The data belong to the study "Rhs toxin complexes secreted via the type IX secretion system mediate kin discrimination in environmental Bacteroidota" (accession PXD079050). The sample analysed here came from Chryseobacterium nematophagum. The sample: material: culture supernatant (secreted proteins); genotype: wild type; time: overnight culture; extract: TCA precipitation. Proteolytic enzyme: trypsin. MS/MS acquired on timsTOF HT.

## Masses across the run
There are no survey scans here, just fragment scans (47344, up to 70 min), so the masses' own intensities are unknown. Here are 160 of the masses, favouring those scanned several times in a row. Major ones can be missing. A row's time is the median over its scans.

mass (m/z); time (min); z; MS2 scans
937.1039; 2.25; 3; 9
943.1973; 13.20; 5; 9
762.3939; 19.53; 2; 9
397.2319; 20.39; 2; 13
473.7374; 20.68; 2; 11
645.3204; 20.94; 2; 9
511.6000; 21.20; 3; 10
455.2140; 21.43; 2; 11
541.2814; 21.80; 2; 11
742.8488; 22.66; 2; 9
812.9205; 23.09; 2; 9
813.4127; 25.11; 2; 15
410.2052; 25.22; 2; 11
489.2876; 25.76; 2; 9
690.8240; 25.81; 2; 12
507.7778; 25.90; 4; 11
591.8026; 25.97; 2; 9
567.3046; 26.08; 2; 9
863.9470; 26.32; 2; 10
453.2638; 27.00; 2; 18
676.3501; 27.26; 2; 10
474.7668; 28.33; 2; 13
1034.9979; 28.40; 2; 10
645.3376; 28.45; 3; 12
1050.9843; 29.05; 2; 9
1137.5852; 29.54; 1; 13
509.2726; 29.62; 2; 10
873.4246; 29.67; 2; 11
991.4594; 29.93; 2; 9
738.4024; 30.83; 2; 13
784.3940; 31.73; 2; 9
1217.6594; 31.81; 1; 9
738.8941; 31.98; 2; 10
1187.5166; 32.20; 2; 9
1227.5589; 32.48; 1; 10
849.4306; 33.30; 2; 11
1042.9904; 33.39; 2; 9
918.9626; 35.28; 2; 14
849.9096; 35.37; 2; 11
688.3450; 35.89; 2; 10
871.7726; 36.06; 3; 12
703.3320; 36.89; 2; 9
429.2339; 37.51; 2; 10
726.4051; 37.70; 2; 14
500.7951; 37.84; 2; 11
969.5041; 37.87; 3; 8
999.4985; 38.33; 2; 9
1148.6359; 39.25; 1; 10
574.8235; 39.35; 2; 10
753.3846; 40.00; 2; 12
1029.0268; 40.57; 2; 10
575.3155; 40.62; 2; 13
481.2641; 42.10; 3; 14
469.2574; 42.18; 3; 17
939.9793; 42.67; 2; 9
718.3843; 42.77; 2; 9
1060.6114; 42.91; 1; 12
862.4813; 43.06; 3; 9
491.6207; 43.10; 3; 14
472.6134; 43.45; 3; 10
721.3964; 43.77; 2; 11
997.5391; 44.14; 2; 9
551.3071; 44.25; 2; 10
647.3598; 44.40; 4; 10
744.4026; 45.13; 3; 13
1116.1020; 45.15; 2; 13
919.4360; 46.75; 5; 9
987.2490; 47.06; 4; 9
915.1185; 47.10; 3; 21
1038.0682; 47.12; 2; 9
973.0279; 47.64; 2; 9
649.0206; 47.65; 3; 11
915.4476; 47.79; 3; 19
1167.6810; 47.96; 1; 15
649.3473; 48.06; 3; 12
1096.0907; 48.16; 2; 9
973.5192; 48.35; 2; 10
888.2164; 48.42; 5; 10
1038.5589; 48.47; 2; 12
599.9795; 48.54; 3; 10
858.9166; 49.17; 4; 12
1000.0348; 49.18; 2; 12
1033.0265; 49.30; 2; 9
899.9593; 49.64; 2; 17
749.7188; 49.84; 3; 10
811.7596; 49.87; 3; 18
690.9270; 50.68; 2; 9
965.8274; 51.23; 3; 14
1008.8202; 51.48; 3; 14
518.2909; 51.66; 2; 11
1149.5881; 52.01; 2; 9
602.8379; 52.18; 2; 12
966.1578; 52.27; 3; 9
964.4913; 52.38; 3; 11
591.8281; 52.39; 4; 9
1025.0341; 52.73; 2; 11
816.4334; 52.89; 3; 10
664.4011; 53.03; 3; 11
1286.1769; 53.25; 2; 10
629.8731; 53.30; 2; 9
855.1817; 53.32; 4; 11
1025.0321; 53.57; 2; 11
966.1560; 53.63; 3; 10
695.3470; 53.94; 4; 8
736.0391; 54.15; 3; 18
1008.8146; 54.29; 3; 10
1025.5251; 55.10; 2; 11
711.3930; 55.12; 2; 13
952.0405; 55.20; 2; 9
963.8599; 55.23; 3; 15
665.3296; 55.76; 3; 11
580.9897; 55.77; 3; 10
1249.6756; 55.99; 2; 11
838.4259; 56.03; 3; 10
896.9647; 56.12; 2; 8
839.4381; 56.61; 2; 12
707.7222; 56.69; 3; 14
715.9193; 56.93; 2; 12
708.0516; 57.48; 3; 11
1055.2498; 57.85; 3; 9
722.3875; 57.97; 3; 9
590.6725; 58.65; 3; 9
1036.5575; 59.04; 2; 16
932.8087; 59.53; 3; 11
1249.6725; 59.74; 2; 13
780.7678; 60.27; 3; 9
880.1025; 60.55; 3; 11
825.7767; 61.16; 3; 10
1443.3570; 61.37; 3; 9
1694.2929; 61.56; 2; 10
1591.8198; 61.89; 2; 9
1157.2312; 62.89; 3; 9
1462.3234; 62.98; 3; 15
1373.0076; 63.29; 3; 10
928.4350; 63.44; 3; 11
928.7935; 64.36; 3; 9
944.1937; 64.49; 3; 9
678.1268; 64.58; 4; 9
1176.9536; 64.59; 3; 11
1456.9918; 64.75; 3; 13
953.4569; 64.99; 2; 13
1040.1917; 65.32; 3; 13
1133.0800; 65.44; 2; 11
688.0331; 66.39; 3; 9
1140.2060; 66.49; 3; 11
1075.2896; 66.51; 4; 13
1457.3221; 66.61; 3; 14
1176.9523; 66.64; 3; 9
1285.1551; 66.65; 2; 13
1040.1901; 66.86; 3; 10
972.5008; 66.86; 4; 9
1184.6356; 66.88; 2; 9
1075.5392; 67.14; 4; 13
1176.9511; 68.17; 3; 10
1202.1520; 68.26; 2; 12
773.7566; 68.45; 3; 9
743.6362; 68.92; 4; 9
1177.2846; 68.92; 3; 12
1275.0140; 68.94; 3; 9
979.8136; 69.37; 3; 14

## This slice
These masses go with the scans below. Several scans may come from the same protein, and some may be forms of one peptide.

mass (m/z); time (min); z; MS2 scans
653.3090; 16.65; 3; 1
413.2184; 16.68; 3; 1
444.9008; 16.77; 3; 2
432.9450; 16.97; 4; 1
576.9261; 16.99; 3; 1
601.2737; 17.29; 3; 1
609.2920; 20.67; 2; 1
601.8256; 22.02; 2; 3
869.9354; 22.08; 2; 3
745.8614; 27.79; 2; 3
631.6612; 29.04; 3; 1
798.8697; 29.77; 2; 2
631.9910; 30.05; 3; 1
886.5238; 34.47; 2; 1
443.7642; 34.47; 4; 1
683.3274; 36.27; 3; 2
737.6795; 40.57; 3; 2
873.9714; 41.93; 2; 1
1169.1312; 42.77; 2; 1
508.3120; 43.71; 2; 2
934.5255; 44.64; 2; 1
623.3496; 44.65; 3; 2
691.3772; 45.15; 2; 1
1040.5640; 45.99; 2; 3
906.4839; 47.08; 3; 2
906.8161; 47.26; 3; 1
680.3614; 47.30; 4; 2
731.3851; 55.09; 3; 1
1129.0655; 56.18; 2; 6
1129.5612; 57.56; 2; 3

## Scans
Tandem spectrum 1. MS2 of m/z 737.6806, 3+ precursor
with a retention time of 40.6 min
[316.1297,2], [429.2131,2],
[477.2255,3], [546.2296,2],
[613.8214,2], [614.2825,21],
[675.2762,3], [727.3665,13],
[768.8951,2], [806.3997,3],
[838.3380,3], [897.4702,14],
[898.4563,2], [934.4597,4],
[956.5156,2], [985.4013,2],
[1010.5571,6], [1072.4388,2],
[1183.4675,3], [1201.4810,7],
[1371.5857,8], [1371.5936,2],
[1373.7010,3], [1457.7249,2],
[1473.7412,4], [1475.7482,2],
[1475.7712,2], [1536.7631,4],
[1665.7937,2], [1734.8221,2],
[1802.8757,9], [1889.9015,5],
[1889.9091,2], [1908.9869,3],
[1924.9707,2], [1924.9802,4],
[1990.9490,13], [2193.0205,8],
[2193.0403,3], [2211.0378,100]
Possible sequences:
- GYTSHEYFSEIGIIHMNGR: 0.99
Fragment assignments:
- 477.2255: y4
- 546.2296: b5
- 613.8214: y11^2
- 614.2825: y5
- 675.2762: b6
- 727.3665: y6
- 838.3380: b7
- 897.4702: y8
- 985.4013: b8
- 1010.5571: y9
- 1072.4388: b9
- 1183.4675: b10-18
- 1201.4810: b10
- 1371.5857: b12
- 1373.7010: y12
- 1536.7631: y13
- 1665.7937: y14
- 1734.8221: b15
- 1802.8757: y15
- 1889.9015: y16
- 1990.9490: y17
- 2211.0378: p

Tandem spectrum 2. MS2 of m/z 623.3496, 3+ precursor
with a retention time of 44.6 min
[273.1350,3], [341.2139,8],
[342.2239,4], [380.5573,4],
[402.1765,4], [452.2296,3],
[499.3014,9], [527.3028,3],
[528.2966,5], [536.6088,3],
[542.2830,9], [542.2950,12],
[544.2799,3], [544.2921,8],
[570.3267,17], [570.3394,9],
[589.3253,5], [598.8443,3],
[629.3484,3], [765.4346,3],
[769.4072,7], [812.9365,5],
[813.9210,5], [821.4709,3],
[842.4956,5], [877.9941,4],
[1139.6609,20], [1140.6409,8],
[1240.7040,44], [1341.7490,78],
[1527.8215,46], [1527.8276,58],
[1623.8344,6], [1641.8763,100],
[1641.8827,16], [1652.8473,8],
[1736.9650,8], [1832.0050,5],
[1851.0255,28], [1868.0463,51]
Possible sequences:
- LINWTTPLSGIKPSANR: 0.99
Fragment assignments:
- 341.2139: b3
- 402.1765: internal-NWT
- 499.3014: a4
- 527.3028: b4
- 544.2799: y5
- 570.3267: y11^2
- 812.9365: y15-17^2
- 842.4956: y8
- 877.9941: y16^2
- 1139.6609: y11
- 1240.7040: y12
- 1341.7490: y13
- 1527.8276: y14
- 1623.8344: y15-18
- 1641.8763: y15
- 1736.9650: y16-18
- 1868.0463: p

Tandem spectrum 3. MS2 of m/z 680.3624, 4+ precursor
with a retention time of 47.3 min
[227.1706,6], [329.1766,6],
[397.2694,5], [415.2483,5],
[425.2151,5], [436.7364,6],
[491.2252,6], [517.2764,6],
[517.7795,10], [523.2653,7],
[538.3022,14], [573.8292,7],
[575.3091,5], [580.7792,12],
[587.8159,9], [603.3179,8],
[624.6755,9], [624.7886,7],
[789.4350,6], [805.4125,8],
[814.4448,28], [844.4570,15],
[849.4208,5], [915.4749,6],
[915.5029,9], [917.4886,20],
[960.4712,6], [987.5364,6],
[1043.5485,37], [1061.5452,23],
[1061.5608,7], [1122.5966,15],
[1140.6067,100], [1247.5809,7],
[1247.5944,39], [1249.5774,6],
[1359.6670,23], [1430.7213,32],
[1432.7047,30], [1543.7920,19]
Possible sequences:
- FLHKDYLGSILAISDEAGNKLEQR selected as M+1: 0.85
Fragment assignments:
- 587.8159: b10^2
- 844.4570: y7
- 915.5029: y8
- 917.4886: b7
- 1043.5485: b9-18
- 1061.5452: b9
- 1359.6670: y12
- 1430.7213: y13
- 1543.7920: y14

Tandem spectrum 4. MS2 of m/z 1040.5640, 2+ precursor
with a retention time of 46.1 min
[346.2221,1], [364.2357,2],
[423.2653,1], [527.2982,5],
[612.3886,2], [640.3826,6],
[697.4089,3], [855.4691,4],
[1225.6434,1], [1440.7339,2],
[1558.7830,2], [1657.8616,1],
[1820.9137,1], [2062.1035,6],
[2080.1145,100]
Possible sequences:
- HILYIGGTPYESNIVYLK: 0.90
Fragment assignments:
- 346.2221: b3-18
- 364.2357: b3
- 423.2653: y3
- 527.2982: b4
- 612.3886: a5
- 640.3826: b5
- 697.4089: b6
- 855.4691: b8
- 1225.6434: y10
- 1440.7339: y13
- 1558.7830: b14
- 1657.8616: b15
- 1820.9137: b16
- 2080.1145: p

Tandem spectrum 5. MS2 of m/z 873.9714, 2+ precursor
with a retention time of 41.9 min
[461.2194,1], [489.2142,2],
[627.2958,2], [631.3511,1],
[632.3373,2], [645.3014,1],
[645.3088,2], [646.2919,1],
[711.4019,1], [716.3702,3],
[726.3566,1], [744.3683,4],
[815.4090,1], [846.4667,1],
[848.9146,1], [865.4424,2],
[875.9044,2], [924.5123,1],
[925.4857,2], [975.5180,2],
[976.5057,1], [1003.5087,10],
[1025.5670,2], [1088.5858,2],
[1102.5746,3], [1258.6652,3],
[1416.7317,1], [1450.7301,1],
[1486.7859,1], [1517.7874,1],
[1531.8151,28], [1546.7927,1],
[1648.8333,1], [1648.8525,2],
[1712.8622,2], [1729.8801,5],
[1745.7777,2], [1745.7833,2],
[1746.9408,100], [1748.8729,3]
Possible sequences:
- SKPQAFIETITLADGR: 0.90
Fragment assignments:
- 632.3373: y6
- 846.4667: y8
- 975.5180: y9
- 1088.5858: y10
- 1416.7317: y13-18
- 1531.8151: y14
- 1746.9408: p

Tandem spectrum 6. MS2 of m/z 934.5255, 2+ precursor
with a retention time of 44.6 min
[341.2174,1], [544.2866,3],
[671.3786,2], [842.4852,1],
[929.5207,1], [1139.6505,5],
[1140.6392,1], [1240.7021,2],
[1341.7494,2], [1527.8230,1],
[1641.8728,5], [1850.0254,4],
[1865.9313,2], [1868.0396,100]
The same neutral mass as scan 2, at another charge and at about the same time. Recurring here: scan 2's b3, y5, y8, y11, y12, y13, y14 and y15.
Possible sequences:
- LINWTTPLSGIKPSANR: 0.99
Fragment assignments:
- 341.2174: b3
- 544.2866: y5
- 671.3786: y13^2
- 842.4852: y8
- 929.5207: y9
- 1139.6505: y11
- 1240.7021: y12
- 1341.7494: y13
- 1527.8230: y14
- 1641.8728: y15
- 1868.0396: p

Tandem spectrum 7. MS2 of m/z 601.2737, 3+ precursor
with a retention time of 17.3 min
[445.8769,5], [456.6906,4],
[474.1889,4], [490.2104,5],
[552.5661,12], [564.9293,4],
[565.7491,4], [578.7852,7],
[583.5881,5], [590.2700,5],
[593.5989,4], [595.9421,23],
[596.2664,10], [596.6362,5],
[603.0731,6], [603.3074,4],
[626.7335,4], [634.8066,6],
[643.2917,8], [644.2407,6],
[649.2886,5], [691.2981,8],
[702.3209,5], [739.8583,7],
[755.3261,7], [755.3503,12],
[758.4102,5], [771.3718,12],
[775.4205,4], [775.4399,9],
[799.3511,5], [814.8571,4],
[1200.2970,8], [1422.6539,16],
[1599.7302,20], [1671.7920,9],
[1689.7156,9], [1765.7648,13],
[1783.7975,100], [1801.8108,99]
Possible sequences:
- EYSHEEHDEEIRTK: 0.90
Fragment assignments:
- 578.7852: y9^2
- 643.2917: y10^2
- 755.3503: y12^2
- 758.4102: y6-17
- 775.4399: y6
- 1422.6539: y11
- 1801.8108: p

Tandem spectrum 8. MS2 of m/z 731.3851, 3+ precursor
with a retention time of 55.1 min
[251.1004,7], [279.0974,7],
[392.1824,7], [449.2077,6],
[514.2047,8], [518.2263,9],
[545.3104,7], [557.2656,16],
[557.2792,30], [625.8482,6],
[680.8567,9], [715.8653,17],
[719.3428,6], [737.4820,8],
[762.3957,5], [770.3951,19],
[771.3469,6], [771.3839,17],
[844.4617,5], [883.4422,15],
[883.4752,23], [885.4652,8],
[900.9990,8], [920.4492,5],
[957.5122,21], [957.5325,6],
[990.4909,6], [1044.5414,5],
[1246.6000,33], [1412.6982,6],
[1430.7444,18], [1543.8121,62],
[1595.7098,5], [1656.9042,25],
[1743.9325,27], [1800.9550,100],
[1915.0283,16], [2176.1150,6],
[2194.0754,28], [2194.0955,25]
Possible sequences:
- DYLGSILAISDEAGNKLEQR: 0.99
Fragment assignments:
- 251.1004: a2
- 279.0974: b2
- 392.1824: b3
- 449.2077: b4
- 518.2263: b5-18
- 545.3104: y4
- 715.8653: y13^2
- 762.3957: b7
- 844.4617: y7
- 957.5122: y18^2
- 1044.5414: y9
- 1246.6000: y11
- 1412.6982: y13-18
- 1430.7444: y13
- 1543.8121: y14
- 1656.9042: y15
- 1743.9325: y16
- 1800.9550: y17

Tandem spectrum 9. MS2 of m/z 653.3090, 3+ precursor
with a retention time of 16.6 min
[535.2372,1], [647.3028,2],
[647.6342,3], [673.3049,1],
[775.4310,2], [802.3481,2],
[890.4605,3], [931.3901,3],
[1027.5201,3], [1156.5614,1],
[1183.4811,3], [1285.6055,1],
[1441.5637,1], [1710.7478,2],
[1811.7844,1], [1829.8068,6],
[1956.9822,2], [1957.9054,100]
Possible sequences:
- REYSHEEHDEEIRTK: 0.99
Fragment assignments:
- 647.3028: p-18^3
- 647.6342: p-17^3
- 673.3049: b5
- 775.4310: y6
- 802.3481: b6
- 890.4605: y7
- 931.3901: b7
- 1027.5201: y8
- 1156.5614: y9
- 1183.4811: b9
- 1285.6055: y10
- 1441.5637: b11
- 1710.7478: b13
- 1811.7844: b14
- 1957.9054: p

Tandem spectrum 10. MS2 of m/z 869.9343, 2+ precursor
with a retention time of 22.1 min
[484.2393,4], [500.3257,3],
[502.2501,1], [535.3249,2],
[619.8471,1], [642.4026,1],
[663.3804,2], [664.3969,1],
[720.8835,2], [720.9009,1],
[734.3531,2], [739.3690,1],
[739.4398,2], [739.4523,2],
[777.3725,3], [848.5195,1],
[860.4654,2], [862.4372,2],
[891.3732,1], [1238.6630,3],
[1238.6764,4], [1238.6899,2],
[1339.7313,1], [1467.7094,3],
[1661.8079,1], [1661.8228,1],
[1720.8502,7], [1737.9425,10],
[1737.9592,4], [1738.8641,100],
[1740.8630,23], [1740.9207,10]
Possible sequences:
- LASSSENSN(deam)GKQFIQK: 0.70
- LASSSEN(deam)SNGKQFIQK: 0.10
Same sequence; the site is what is uncertain.
Fragment assignments (top candidate):
- 535.3249: y4
- 663.3804: y5
- 734.3531: y13^2
- 891.3732: b9
- 1467.7094: y13
- 1738.8641: p

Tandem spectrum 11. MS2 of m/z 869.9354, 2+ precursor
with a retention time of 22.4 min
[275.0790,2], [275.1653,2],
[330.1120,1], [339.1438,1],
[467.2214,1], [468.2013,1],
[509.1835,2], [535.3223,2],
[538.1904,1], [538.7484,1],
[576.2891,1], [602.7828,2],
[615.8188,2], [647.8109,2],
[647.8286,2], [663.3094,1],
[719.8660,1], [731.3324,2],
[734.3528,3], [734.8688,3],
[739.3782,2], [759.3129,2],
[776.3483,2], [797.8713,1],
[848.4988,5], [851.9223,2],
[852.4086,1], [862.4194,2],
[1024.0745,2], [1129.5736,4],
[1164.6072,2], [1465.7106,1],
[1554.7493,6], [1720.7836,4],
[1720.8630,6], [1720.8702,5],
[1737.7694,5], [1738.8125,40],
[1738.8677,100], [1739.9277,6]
Possible sequences:
- LASSSENSN(deam)GKQFIQK: 0.85
Fragment assignments:
- 535.3223: y4
- 538.7484: b11^2
- 602.7828: b12^2
- 734.3528: y13^2
- 759.3129: b8-17
- 776.3483: b8
- 848.4988: y7
- 1164.6072: y10
- 1554.7493: y14
- 1738.8677: p

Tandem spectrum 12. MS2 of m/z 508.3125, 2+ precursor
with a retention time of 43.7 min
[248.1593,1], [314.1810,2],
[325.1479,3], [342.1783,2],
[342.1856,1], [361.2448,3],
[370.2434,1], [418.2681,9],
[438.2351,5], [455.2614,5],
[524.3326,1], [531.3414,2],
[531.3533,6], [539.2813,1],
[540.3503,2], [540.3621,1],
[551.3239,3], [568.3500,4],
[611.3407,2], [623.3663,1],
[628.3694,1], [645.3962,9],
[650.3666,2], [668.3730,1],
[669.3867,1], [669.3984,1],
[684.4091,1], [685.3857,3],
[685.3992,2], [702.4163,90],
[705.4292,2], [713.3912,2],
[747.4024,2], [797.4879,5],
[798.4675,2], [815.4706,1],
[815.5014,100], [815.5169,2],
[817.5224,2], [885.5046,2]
Possible sequences:
- EKINLAVTK: 0.90
Fragment assignments:
- 248.1593: y2
- 418.2681: y4
- 531.3533: y5
- 628.3694: y6-17
- 645.3962: y6
- 669.3984: b6

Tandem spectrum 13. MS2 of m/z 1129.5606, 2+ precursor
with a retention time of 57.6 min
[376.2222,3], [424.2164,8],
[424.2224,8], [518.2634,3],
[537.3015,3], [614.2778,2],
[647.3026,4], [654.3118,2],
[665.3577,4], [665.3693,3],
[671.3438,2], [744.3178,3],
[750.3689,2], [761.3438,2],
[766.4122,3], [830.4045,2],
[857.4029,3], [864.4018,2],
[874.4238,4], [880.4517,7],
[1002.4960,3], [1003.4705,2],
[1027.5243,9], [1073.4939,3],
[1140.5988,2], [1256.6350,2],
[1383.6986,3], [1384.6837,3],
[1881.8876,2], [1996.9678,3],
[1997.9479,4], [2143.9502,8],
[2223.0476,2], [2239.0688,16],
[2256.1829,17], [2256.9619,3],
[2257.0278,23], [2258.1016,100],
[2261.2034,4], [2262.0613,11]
Possible sequences:
- FLAADENIQDIFNTQIYNK selected as M+1: 0.70
- FLAADENIQ(deam)DIFNTQIYNK: 0.15
Deamidation and a 13C precursor both add about 1 Da.
Fragment assignments (top candidate):
- 424.2164: y3
- 518.2634: b5
- 537.3015: y4
- 647.3026: b6
- 665.3577: y5
- 744.3178: b7-17
- 761.3438: b7
- 766.4122: y6
- 857.4029: b8-17
- 874.4238: b8
- 880.4517: y7
- 1002.4960: b9
- 1027.5243: y8
- 1140.5988: y9
- 1383.6986: y11
- 1996.9678: b17

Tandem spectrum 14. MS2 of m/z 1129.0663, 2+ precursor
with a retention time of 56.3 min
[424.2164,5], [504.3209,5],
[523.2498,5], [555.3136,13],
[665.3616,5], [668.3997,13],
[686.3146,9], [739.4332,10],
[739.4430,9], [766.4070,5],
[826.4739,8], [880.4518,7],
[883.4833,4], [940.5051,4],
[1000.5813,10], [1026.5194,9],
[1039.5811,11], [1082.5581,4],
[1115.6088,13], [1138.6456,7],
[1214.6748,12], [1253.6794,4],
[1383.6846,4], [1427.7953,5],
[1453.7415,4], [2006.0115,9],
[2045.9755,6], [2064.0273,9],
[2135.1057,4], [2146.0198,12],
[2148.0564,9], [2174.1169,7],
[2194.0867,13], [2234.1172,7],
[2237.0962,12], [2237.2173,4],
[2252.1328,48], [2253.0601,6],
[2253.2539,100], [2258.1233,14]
Possible sequences:
- FLAADENIQDIFNTQIYNK: 0.90
Fragment assignments:
- 424.2164: y3
- 665.3616: y5
- 766.4070: y6
- 880.4518: y7
- 1383.6846: y11

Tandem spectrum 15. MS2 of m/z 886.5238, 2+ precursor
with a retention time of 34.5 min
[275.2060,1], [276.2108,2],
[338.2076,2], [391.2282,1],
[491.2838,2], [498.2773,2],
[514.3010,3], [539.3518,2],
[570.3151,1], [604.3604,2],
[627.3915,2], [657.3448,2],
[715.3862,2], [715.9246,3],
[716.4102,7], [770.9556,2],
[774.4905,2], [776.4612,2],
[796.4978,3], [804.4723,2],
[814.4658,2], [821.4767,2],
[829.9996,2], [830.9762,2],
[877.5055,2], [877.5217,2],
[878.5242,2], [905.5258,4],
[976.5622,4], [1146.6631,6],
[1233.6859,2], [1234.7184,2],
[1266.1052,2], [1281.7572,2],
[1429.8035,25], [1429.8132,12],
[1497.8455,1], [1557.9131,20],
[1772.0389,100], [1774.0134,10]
Possible sequences:
- ITKPVSGIAMGLITDKK: 0.99
Fragment assignments:
- 275.2060: y2
- 491.2838: y4
- 539.3518: b5
- 604.3604: y5
- 770.9556: y15-17^2
- 796.4978: b8
- 804.4723: b16-18^2
- 821.4767: y16-17^2
- 877.5217: p-18^2
- 905.5258: y8
- 976.5622: y9
- 1146.6631: y11
- 1233.6859: y12
- 1281.7572: b13
- 1429.8035: y14
- 1497.8455: b15
- 1557.9131: y15
- 1772.0389: p

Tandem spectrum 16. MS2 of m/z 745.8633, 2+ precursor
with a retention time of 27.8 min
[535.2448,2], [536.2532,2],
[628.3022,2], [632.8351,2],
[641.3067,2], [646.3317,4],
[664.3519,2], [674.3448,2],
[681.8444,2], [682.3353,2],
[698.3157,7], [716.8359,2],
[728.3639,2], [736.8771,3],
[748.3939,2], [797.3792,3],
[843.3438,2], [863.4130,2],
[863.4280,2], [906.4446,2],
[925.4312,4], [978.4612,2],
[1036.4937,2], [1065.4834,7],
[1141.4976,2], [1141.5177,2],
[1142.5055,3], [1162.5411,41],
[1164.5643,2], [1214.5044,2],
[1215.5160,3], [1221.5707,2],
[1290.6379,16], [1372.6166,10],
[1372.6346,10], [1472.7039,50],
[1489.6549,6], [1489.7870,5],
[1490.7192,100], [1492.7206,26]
Possible sequences:
- EAKPSDDEVLTMR: 0.99
Fragment assignments:
- 628.3022: b6
- 748.3939: y6
- 863.4280: y7
- 978.4612: y8
- 1065.4834: y9
- 1162.5411: y10
- 1290.6379: y11
- 1490.7192: p

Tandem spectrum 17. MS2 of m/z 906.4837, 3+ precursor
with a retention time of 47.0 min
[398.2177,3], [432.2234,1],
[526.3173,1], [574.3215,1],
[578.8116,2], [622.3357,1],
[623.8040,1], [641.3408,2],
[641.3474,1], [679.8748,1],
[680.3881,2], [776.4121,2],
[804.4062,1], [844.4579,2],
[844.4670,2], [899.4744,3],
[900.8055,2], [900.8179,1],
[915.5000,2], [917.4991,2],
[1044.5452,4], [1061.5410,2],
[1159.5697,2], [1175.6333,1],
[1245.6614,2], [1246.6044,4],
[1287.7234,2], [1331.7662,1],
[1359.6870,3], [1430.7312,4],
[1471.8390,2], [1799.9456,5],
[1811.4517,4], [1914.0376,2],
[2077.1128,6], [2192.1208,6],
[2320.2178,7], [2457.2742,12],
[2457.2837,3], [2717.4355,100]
Relative to scan 8, the neutral mass is about 525.30 Da heavier. Shared peaks include that scan's y7, y9, y11 and y13. Shifted by that mass: scan 8's b2 to 804.4062 (b6 here), b3 to 917.4991 (b7 here).
Possible sequences:
- FLHKDYLGSILAISDEAGNKLEQR: 0.99
Fragment assignments:
- 398.2177: b3
- 432.2234: y3
- 526.3173: b4
- 578.8116: b10-18^2
- 623.8040: y11^2
- 641.3408: b5
- 679.8748: b12^2
- 776.4121: a6
- 804.4062: b6
- 844.4670: y7
- 899.4744: b7-18
- 900.8055: p-17^3
- 915.5000: y8
- 917.4991: b7
- 1044.5452: y9
- 1061.5410: b9
- 1159.5697: y10
- 1246.6044: y11
- 1287.7234: b11
- 1359.6870: y12
- 1430.7312: y13
- 1471.8390: b13
- 1914.0376: y18
- 2077.1128: y19
- 2192.1208: y20
- 2320.2178: y21
- 2457.2742: y22
- 2717.4355: p

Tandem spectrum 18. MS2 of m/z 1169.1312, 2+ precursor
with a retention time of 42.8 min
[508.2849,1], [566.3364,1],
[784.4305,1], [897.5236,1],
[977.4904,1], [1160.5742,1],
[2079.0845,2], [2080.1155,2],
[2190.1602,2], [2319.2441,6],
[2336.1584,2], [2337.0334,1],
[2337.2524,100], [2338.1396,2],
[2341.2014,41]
Possible sequences:
- EKHILYIGGTPYESNIVYLK: 0.60
Fragment assignments:
- 508.2849: b4
- 784.4305: b6
- 897.5236: b7
- 2080.1155: y18
- 2190.1602: y19-18
- 2337.2524: p

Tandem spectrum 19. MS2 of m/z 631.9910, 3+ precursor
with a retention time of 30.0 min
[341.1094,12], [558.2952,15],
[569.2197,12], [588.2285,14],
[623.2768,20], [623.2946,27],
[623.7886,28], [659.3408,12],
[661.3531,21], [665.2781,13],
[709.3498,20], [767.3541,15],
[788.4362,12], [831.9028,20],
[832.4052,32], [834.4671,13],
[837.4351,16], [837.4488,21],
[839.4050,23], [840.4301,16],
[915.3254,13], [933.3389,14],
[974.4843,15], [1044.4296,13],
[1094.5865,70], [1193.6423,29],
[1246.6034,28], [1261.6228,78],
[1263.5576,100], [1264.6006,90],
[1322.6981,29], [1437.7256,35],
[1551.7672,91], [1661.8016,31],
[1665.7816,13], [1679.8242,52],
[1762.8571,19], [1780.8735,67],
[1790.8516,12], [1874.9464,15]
Possible sequences:
- ITQNDQ(deam)VGSIKFENATK: 0.60
- ITQN(deam)DQVGSIKFENATK: 0.25
- ITQ(deam)NDQVGSIKFENATK: 0.10
Same sequence; the site is what is uncertain.
Fragment assignments (top candidate):
- 709.3498: y6
- 831.9028: y15-17^2
- 832.4052: y15-17^2 13C
- 837.4488: y7
- 1094.5865: y10
- 1322.6981: y12
- 1437.7256: y13
- 1551.7672: y14
- 1661.8016: y15-18
- 1679.8242: y15
- 1762.8571: y16-18
- 1780.8735: y16

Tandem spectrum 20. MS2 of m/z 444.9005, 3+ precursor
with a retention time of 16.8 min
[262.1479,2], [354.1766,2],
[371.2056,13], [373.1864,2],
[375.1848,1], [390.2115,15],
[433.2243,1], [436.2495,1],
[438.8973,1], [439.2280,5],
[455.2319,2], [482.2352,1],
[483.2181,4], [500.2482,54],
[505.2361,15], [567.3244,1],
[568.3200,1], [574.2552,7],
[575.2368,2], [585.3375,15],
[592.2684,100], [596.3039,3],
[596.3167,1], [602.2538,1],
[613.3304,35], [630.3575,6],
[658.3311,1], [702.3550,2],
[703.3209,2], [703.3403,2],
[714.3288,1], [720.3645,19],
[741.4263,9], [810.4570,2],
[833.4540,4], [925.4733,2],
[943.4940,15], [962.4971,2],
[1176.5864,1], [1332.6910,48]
Possible sequences:
- ALWELKEMNAK: 0.90
Fragment assignments:
- 371.2056: b3
- 438.8973: p-18^3
- 439.2280: p-17^3
- 482.2352: b4-18
- 500.2482: b4
- 574.2552: y5-18
- 575.2368: y5-17
- 585.3375: a5
- 592.2684: y5
- 613.3304: b5
- 702.3550: y6-18
- 703.3403: y6-17
- 720.3645: y6
- 741.4263: b6
- 833.4540: y7
- 962.4971: y8
- 1332.6910: p

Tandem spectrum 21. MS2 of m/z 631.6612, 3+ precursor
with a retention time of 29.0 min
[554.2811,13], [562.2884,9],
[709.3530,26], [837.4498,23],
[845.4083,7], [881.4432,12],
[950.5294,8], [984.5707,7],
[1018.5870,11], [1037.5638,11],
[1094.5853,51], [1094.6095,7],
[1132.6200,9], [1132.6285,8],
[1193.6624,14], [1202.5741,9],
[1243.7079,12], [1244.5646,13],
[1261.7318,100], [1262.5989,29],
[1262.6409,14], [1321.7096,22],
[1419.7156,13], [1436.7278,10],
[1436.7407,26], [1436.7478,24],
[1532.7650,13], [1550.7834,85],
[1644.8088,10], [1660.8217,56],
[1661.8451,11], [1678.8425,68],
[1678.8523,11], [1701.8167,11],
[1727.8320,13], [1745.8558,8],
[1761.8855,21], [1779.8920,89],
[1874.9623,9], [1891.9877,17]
Possible sequences:
- ITQNDQVGSIKFENATK: 0.99
Fragment assignments:
- 562.2884: y5
- 709.3530: y6
- 837.4498: y7
- 881.4432: y16-18^2
- 950.5294: y8
- 1037.5638: y9
- 1094.5853: y10
- 1193.6624: y11
- 1321.7096: y12
- 1419.7156: y13-17
- 1436.7407: y13
- 1532.7650: y14-18
- 1550.7834: y14
- 1660.8217: y15-18
- 1678.8425: y15
- 1761.8855: y16-18
- 1779.8920: y16

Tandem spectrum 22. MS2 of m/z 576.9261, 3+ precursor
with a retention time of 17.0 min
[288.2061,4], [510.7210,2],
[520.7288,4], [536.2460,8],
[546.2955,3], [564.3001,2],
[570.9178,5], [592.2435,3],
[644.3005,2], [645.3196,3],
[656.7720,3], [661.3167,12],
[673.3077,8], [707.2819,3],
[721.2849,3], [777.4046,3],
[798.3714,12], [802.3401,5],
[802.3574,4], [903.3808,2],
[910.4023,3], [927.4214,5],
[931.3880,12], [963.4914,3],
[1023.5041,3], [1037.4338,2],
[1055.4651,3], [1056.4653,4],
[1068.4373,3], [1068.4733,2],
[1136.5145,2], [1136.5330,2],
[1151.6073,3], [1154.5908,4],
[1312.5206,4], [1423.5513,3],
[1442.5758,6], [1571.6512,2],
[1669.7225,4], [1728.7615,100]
Against scan 9, this peptide measures about 229.15 Da lighter. Shared peaks include scan 9's b5, b6 and b7. Moved by the same mass: scan 9's y6 to 546.2955 (y4 here), y7 to 661.3167 (y5 here), y8 to 798.3714 (y6 here), y9 to 927.4214 (y7 here), y10 to 1056.4653 (y8 here).
Possible sequences:
- REYSHEEHDEEIR: 0.99
Fragment assignments:
- 288.2061: y2
- 536.2460: b4
- 546.2955: y4
- 570.9178: p-18^3
- 592.2435: b9^2
- 644.3005: y5-17
- 656.7720: b10^2
- 661.3167: y5
- 673.3077: b5
- 721.2849: b11^2
- 798.3714: y6
- 802.3401: b6
- 910.4023: y7-17
- 927.4214: y7
- 931.3880: b7
- 1056.4653: y8
- 1068.4373: b8
- 1312.5206: b10
- 1423.5513: b11-18
- 1728.7615: p

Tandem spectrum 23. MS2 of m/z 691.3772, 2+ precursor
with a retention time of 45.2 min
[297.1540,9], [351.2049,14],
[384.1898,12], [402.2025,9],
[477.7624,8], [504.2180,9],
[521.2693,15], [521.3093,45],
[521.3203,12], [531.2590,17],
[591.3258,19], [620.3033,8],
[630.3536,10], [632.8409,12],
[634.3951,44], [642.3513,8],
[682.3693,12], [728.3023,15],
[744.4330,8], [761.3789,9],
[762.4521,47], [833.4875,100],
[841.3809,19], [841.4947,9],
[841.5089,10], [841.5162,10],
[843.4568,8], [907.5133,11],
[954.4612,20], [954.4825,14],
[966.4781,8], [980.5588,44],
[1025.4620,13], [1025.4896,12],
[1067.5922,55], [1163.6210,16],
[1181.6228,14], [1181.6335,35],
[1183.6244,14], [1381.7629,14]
Possible sequences:
- VTNSFAQIGIGFK: 0.99
Fragment assignments:
- 297.1540: b3-18
- 351.2049: y3
- 384.1898: b4-18
- 402.2025: b4
- 521.3093: y5
- 531.2590: b5-18
- 591.3258: y11^2
- 620.3033: b6
- 632.8409: y12-18^2
- 634.3951: y6
- 682.3693: p-18^2
- 762.4521: y7
- 833.4875: y8
- 980.5588: y9
- 1067.5922: y10
- 1163.6210: y11-18
- 1181.6335: y11

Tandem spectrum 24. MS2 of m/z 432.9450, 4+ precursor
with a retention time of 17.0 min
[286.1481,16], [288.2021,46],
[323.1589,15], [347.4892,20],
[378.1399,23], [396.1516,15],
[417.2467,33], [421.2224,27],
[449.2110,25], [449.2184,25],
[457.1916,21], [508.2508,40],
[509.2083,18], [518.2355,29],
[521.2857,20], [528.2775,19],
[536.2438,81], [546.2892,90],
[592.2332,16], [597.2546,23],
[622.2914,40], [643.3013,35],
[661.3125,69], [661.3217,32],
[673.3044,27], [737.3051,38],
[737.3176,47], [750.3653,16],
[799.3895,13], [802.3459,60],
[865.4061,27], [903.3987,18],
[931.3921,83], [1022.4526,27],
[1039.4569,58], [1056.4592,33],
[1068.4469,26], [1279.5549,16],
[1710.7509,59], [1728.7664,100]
The same neutral mass as scan 22, at another charge and at about the same time. The peaks in common include scan 22's b6, b7, b8, b9^2, y2, y4, y5 and y8.
Possible sequences:
- REYSHEEHDEEIR: 0.99
Fragment assignments:
- 286.1481: b2
- 288.2021: y2
- 378.1399: internal-HEE-18
- 396.1516: internal-HEE
- 417.2467: y3
- 421.2224: a3
- 449.2110: b3
- 457.1916: b7-18^2
- 508.2508: a4
- 518.2355: b4-18
- 528.2775: y4-18
- 536.2438: b4
- 546.2892: y4
- 592.2332: b9^2
- 597.2546: y9^2
- 643.3013: y5-18
- 661.3125: y5
- 673.3044: b5
- 802.3459: b6
- 903.3987: a7
- 931.3921: b7
- 1056.4592: y8
- 1068.4469: b8

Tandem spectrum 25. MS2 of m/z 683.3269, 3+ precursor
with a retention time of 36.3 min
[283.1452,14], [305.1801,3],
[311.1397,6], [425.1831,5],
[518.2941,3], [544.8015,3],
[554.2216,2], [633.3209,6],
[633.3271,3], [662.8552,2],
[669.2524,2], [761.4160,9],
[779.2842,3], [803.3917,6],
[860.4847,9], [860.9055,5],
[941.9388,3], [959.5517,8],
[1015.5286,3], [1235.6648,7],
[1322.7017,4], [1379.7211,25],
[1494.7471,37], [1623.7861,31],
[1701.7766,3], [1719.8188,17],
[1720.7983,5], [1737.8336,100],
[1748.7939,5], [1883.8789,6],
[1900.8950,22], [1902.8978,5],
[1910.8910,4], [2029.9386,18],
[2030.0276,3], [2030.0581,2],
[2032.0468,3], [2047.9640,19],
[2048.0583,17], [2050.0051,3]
Possible sequences:
- FYNEDGSFEVVKDNVTGK: 0.99
Fragment assignments:
- 283.1452: a2
- 305.1801: y3
- 311.1397: b2
- 425.1831: b3
- 518.2941: y5
- 544.8015: y10^2
- 554.2216: b4
- 633.3209: y6
- 669.2524: b5
- 761.4160: y7
- 803.3917: y15-18^2
- 860.4847: y8
- 860.9055: y16-17^2
- 941.9388: y17-18^2
- 959.5517: y9
- 1235.6648: y11
- 1322.7017: y12
- 1379.7211: y13
- 1494.7471: y14
- 1623.7861: y15
- 1719.8188: y16-18
- 1720.7983: y16-17
- 1737.8336: y16
- 1900.8950: y17
- 2047.9640: p

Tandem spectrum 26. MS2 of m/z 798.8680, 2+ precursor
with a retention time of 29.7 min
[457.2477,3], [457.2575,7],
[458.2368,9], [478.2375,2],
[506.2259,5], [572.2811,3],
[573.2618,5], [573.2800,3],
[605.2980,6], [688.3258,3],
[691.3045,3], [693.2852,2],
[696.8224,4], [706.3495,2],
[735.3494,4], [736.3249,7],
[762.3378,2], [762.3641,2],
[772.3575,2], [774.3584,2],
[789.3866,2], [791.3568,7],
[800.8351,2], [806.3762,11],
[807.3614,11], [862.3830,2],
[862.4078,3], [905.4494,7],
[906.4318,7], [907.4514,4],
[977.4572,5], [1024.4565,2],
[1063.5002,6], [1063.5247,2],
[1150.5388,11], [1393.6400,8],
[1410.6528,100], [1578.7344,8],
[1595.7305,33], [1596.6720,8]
Possible sequences:
- GQPYSSAVAYDPQGR selected as M+1: 0.40
- GQPYSSAVAYDPQ(deam)GR: 0.30
- GQ(deam)PYSSAVAYDPQGR: 0.15
Fragment assignments (top candidate):
- 457.2477: y4
- 506.2259: internal-PYSSA
- 572.2811: y5
- 573.2800: y5 13C
- 691.3045: b7
- 696.8224: y13-18^2
- 735.3494: y6
- 772.3575: b8-18
- 806.3762: y7
- 905.4494: y8
- 1024.4565: b10
- 1063.5247: y10
- 1150.5388: y11
- 1393.6400: y13-17
- 1410.6528: y13

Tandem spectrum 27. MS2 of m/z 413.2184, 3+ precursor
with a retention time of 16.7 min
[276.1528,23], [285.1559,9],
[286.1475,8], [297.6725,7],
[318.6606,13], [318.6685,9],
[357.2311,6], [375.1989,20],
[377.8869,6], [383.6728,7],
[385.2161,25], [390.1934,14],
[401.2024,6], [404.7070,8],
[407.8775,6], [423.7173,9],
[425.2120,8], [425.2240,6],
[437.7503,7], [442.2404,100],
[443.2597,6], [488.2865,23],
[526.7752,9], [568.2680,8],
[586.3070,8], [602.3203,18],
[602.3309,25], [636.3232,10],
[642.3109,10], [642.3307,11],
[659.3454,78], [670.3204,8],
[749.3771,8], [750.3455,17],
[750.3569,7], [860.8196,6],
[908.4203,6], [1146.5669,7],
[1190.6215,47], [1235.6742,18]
Possible sequences:
- REVGHGNLAQ(deam)R: 0.95
Fragment assignments:
- 285.1559: internal-GNL
- 286.1475: b2
- 318.6606: b6^2
- 357.2311: a3
- 375.1989: y3
- 385.2161: b3
- 390.1934: y7-17^2
- 423.7173: b8-17^2
- 425.2120: b4-17
- 442.2404: b4
- 488.2865: y4
- 602.3309: y5
- 636.3232: b6
- 642.3109: y6-17
- 659.3454: y6
- 750.3569: b7

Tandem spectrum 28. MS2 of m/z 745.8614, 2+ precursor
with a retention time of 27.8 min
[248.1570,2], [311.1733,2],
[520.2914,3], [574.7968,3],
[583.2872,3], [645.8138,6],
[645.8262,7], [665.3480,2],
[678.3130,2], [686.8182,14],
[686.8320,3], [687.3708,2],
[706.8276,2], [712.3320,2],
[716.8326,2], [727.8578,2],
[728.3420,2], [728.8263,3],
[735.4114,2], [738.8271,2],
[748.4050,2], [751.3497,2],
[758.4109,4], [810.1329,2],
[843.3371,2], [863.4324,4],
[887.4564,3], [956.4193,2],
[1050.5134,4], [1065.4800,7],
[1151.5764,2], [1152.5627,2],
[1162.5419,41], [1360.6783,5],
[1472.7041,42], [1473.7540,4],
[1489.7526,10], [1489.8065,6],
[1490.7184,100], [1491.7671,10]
Same precursor as scan 16 and at about the same time. Shared peaks include that scan's y6, y7, y9 and y10.
Possible sequences:
- EAKPSDDEVLTMR: 0.99
Fragment assignments:
- 311.1733: b3-18
- 520.2914: y4
- 645.8262: y11^2
- 748.4050: y6
- 863.4324: y7
- 1065.4800: y9
- 1162.5419: y10
- 1490.7184: p

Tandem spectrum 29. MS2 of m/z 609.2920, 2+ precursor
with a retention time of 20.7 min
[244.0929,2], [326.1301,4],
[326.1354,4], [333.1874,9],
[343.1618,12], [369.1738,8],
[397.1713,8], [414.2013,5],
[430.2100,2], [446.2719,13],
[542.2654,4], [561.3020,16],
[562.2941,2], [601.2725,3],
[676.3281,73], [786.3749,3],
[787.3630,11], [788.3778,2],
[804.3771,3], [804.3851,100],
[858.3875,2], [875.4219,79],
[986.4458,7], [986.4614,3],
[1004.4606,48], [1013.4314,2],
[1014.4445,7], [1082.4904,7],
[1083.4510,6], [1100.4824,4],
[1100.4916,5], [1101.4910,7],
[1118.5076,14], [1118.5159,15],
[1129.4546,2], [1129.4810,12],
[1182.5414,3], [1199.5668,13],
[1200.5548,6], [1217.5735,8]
Possible sequences:
- VNEAQDDLSAR: 0.99
Fragment assignments:
- 244.0929: internal-NE
- 326.1354: b3-17
- 333.1874: y3
- 343.1618: b3
- 397.1713: b4-17
- 414.2013: b4
- 446.2719: y4
- 542.2654: b5
- 561.3020: y5
- 676.3281: y6
- 786.3749: y7-18
- 787.3630: y7-17
- 804.3851: y7
- 858.3875: y8-17
- 875.4219: y8
- 986.4614: y9-18
- 1004.4606: y9
- 1100.4916: y10-18
- 1101.4910: y10-17
- 1118.5076: y10
- 1217.5735: p

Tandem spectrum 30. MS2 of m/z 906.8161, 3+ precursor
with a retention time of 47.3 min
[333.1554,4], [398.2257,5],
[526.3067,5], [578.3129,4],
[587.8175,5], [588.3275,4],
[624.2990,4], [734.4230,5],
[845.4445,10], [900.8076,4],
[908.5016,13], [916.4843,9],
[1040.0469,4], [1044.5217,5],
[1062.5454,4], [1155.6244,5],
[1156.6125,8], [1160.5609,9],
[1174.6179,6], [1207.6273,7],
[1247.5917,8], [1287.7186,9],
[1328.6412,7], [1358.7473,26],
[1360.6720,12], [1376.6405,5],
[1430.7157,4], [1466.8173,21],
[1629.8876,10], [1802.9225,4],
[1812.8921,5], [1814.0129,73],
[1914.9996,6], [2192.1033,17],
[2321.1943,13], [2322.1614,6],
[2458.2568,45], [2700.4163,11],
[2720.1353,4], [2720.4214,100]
Against scan 17, the neutral mass is about 1.00 Da heavier. Recurring here: that scan's b3, b4 and b11. Shifted by that mass, divided by the ion's charge: scan 17's y7 to 845.4445, y8 to 916.4843, y10 to 1160.5609, y11 to 1247.5917, y11^2 to 624.2990.
Possible sequences:
- FLHKDYLGSILAISDEAGNKLEQ(deam)R: 0.55
- FLHKDYLGSILAISDEAGN(deam)KLEQR: 0.30
Same sequence; the site is what is uncertain.
Fragment assignments (top candidate):
- 398.2257: b3
- 526.3067: b4
- 587.8175: b10^2
- 624.2990: y11^2
- 845.4445: y7
- 900.8076: p-18^3
- 916.4843: y8
- 1044.5217: b9-17
- 1156.6125: b10-18
- 1160.5609: y10
- 1174.6179: b10
- 1247.5917: y11
- 1287.7186: b11
- 1358.7473: b12
- 1360.6720: y12
- 1802.9225: b16
- 1914.9996: y18
- 2321.1943: y21
- 2458.2568: y22

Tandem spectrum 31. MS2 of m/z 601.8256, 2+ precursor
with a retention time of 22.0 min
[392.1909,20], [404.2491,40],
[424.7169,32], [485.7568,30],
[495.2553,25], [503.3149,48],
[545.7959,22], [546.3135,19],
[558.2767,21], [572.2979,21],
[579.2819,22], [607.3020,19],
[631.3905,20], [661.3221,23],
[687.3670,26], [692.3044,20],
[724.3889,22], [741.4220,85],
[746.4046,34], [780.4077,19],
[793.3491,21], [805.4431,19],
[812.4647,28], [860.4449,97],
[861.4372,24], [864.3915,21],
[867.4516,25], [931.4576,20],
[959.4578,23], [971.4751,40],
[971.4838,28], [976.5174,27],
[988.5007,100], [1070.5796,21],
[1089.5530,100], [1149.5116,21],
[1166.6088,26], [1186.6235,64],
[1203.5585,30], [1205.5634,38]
Compared with scan 21, the neutral mass is about 690.33 Da lighter. Moved by the same mass: scan 21's y10 to 404.2491 (y4 here), y13 to 746.4046 (y7 here), y14 to 860.4449 (y8 here), y15 to 988.5007 (y9 here), y16 to 1089.5530 (y10 here).
Possible sequences:
- ITQNDQVGSIK: 0.99
Fragment assignments:
- 404.2491: y4
- 485.7568: y9-18^2
- 503.3149: y5
- 746.4046: y7
- 860.4449: y8
- 971.4751: y9-17
- 988.5007: y9
- 1089.5530: y10

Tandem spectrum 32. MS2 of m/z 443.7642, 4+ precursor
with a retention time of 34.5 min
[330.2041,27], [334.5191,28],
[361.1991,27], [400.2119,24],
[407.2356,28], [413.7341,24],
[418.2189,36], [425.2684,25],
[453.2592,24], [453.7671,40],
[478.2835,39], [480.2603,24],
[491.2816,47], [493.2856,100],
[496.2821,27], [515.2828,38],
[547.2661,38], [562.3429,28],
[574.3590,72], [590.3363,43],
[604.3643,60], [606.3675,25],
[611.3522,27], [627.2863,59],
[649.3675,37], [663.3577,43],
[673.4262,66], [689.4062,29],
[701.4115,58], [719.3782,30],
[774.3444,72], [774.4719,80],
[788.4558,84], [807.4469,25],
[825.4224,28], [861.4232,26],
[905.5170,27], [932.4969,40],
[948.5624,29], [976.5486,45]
The same neutral mass as scan 15, at another charge and at about the same time. Recurring here: that scan's y4, y5, y8 and y9.
Possible sequences:
- ITKPVSGIAMGLITDKK: 0.90
Fragment assignments:
- 453.2592: y8^2
- 480.2603: y9-17^2
- 491.2816: y4
- 604.3643: y5
- 774.4719: y7
- 905.5170: y8
- 976.5486: y9

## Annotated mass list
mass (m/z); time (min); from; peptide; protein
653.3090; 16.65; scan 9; REYSHEEHDEEIRTK; pnp
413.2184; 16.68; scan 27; REVGHGNLAQ(deam)R; pnp
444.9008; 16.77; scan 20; ALWELKEMNAK; Teneurin-like YD-shell domain-containing protein (A0A3M7LBY0)
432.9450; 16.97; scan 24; REYSHEEHDEEIR; pnp
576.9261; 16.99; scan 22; REYSHEEHDEEIR; pnp
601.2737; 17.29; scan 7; EYSHEEHDEEIRTK; pnp
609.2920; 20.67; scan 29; VNEAQDDLSAR; PorT family protein (A0A3M7L8J1)
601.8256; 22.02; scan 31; ITQNDQVGSIK; Teneurin-like YD-shell domain-containing protein (A0A3M7LBY0)
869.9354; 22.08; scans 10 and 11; LASSSENSN(deam)GKQFIQK; Teneurin-like YD-shell domain-containing protein (A0A3M7LBY0)
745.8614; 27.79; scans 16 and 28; EAKPSDDEVLTMR; pnp
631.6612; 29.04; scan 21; ITQNDQVGSIKFENATK; Teneurin-like YD-shell domain-containing protein (A0A3M7LBY0)
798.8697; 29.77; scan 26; GQPYSSAVAYDPQGR selected as M+1 (modification uncertain); Teneurin-like YD-shell domain-containing protein (A0A3M7LBY0)
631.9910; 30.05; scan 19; ITQNDQ(deam)VGSIKFENATK (site uncertain); Teneurin-like YD-shell domain-containing protein (A0A3M7LBY0)
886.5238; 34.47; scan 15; ITKPVSGIAMGLITDKK; pnp
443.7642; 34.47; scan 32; ITKPVSGIAMGLITDKK; pnp
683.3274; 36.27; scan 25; FYNEDGSFEVVKDNVTGK; Teneurin-like YD-shell domain-containing protein (A0A3M7LBY0)
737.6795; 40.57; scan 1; GYTSHEYFSEIGIIHMNGR; Teneurin-like YD-shell domain-containing protein (A0A3M7LBY0)
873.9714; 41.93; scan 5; SKPQAFIETITLADGR; pnp
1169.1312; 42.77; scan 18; EKHILYIGGTPYESNIVYLK (uncertain); Teneurin-like YD-shell domain-containing protein (A0A3M7LBY0), if the peptide is right
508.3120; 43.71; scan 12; EKINLAVTK; pnp
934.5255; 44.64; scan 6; LINWTTPLSGIKPSANR; Teneurin-like YD-shell domain-containing protein (A0A3M7LBY0)
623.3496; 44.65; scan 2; LINWTTPLSGIKPSANR; Teneurin-like YD-shell domain-containing protein (A0A3M7LBY0)
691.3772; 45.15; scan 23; VTNSFAQIGIGFK; PorT family protein (A0A3M7L8J1)
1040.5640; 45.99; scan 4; HILYIGGTPYESNIVYLK; Teneurin-like YD-shell domain-containing protein (A0A3M7LBY0)
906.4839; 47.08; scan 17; FLHKDYLGSILAISDEAGNKLEQR; Teneurin-like YD-shell domain-containing protein (A0A3M7LBY0)
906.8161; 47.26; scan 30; FLHKDYLGSILAISDEAGNKLEQ(deam)R (site uncertain); Teneurin-like YD-shell domain-containing protein (A0A3M7LBY0)
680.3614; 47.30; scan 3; FLHKDYLGSILAISDEAGNKLEQR selected as M+1; Teneurin-like YD-shell domain-containing protein (A0A3M7LBY0)
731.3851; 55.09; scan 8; DYLGSILAISDEAGNKLEQR; Teneurin-like YD-shell domain-containing protein (A0A3M7LBY0)
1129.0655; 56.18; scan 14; FLAADENIQDIFNTQIYNK; Teneurin-like YD-shell domain-containing protein (A0A3M7LBY0)
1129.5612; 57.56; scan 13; FLAADENIQDIFNTQIYNK selected as M+1 (uncertain); Teneurin-like YD-shell domain-containing protein (A0A3M7LBY0)

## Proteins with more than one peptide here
- Scans 1, 2, 3, 4, 6, 8, 11, 13, 14, 17, 19, 20, 21, 25, 26, 30 and 31: 12 peptides of Teneurin-like YD-shell domain-containing protein (D1632_10710, A0A3M7LBY0). These scans cover residues 770-800, 850-860, 933-949, 958-974, 1047-1064, 1067-1084, 1095-1118, 1155-1173 and 1182-1200 of its 1336 residues. Scans 10 and 18 may belong here too.
- Scans 5, 7, 9, 12, 15, 16, 22, 24, 27, 28 and 32: 8 peptides of Polyribonucleotide nucleotidyltransferase (pnp, A0A3M7LB78). These scans cover residues 2-17, 84-96, 236-250, 407-417, 463-479 and 614-622 of its 735 residues.
- Scans 23 and 29: 2 peptides of PorT family protein (D1632_11950, A0A3M7L8J1). These scans cover residues 37-47 and 203-215 of its 219 residues.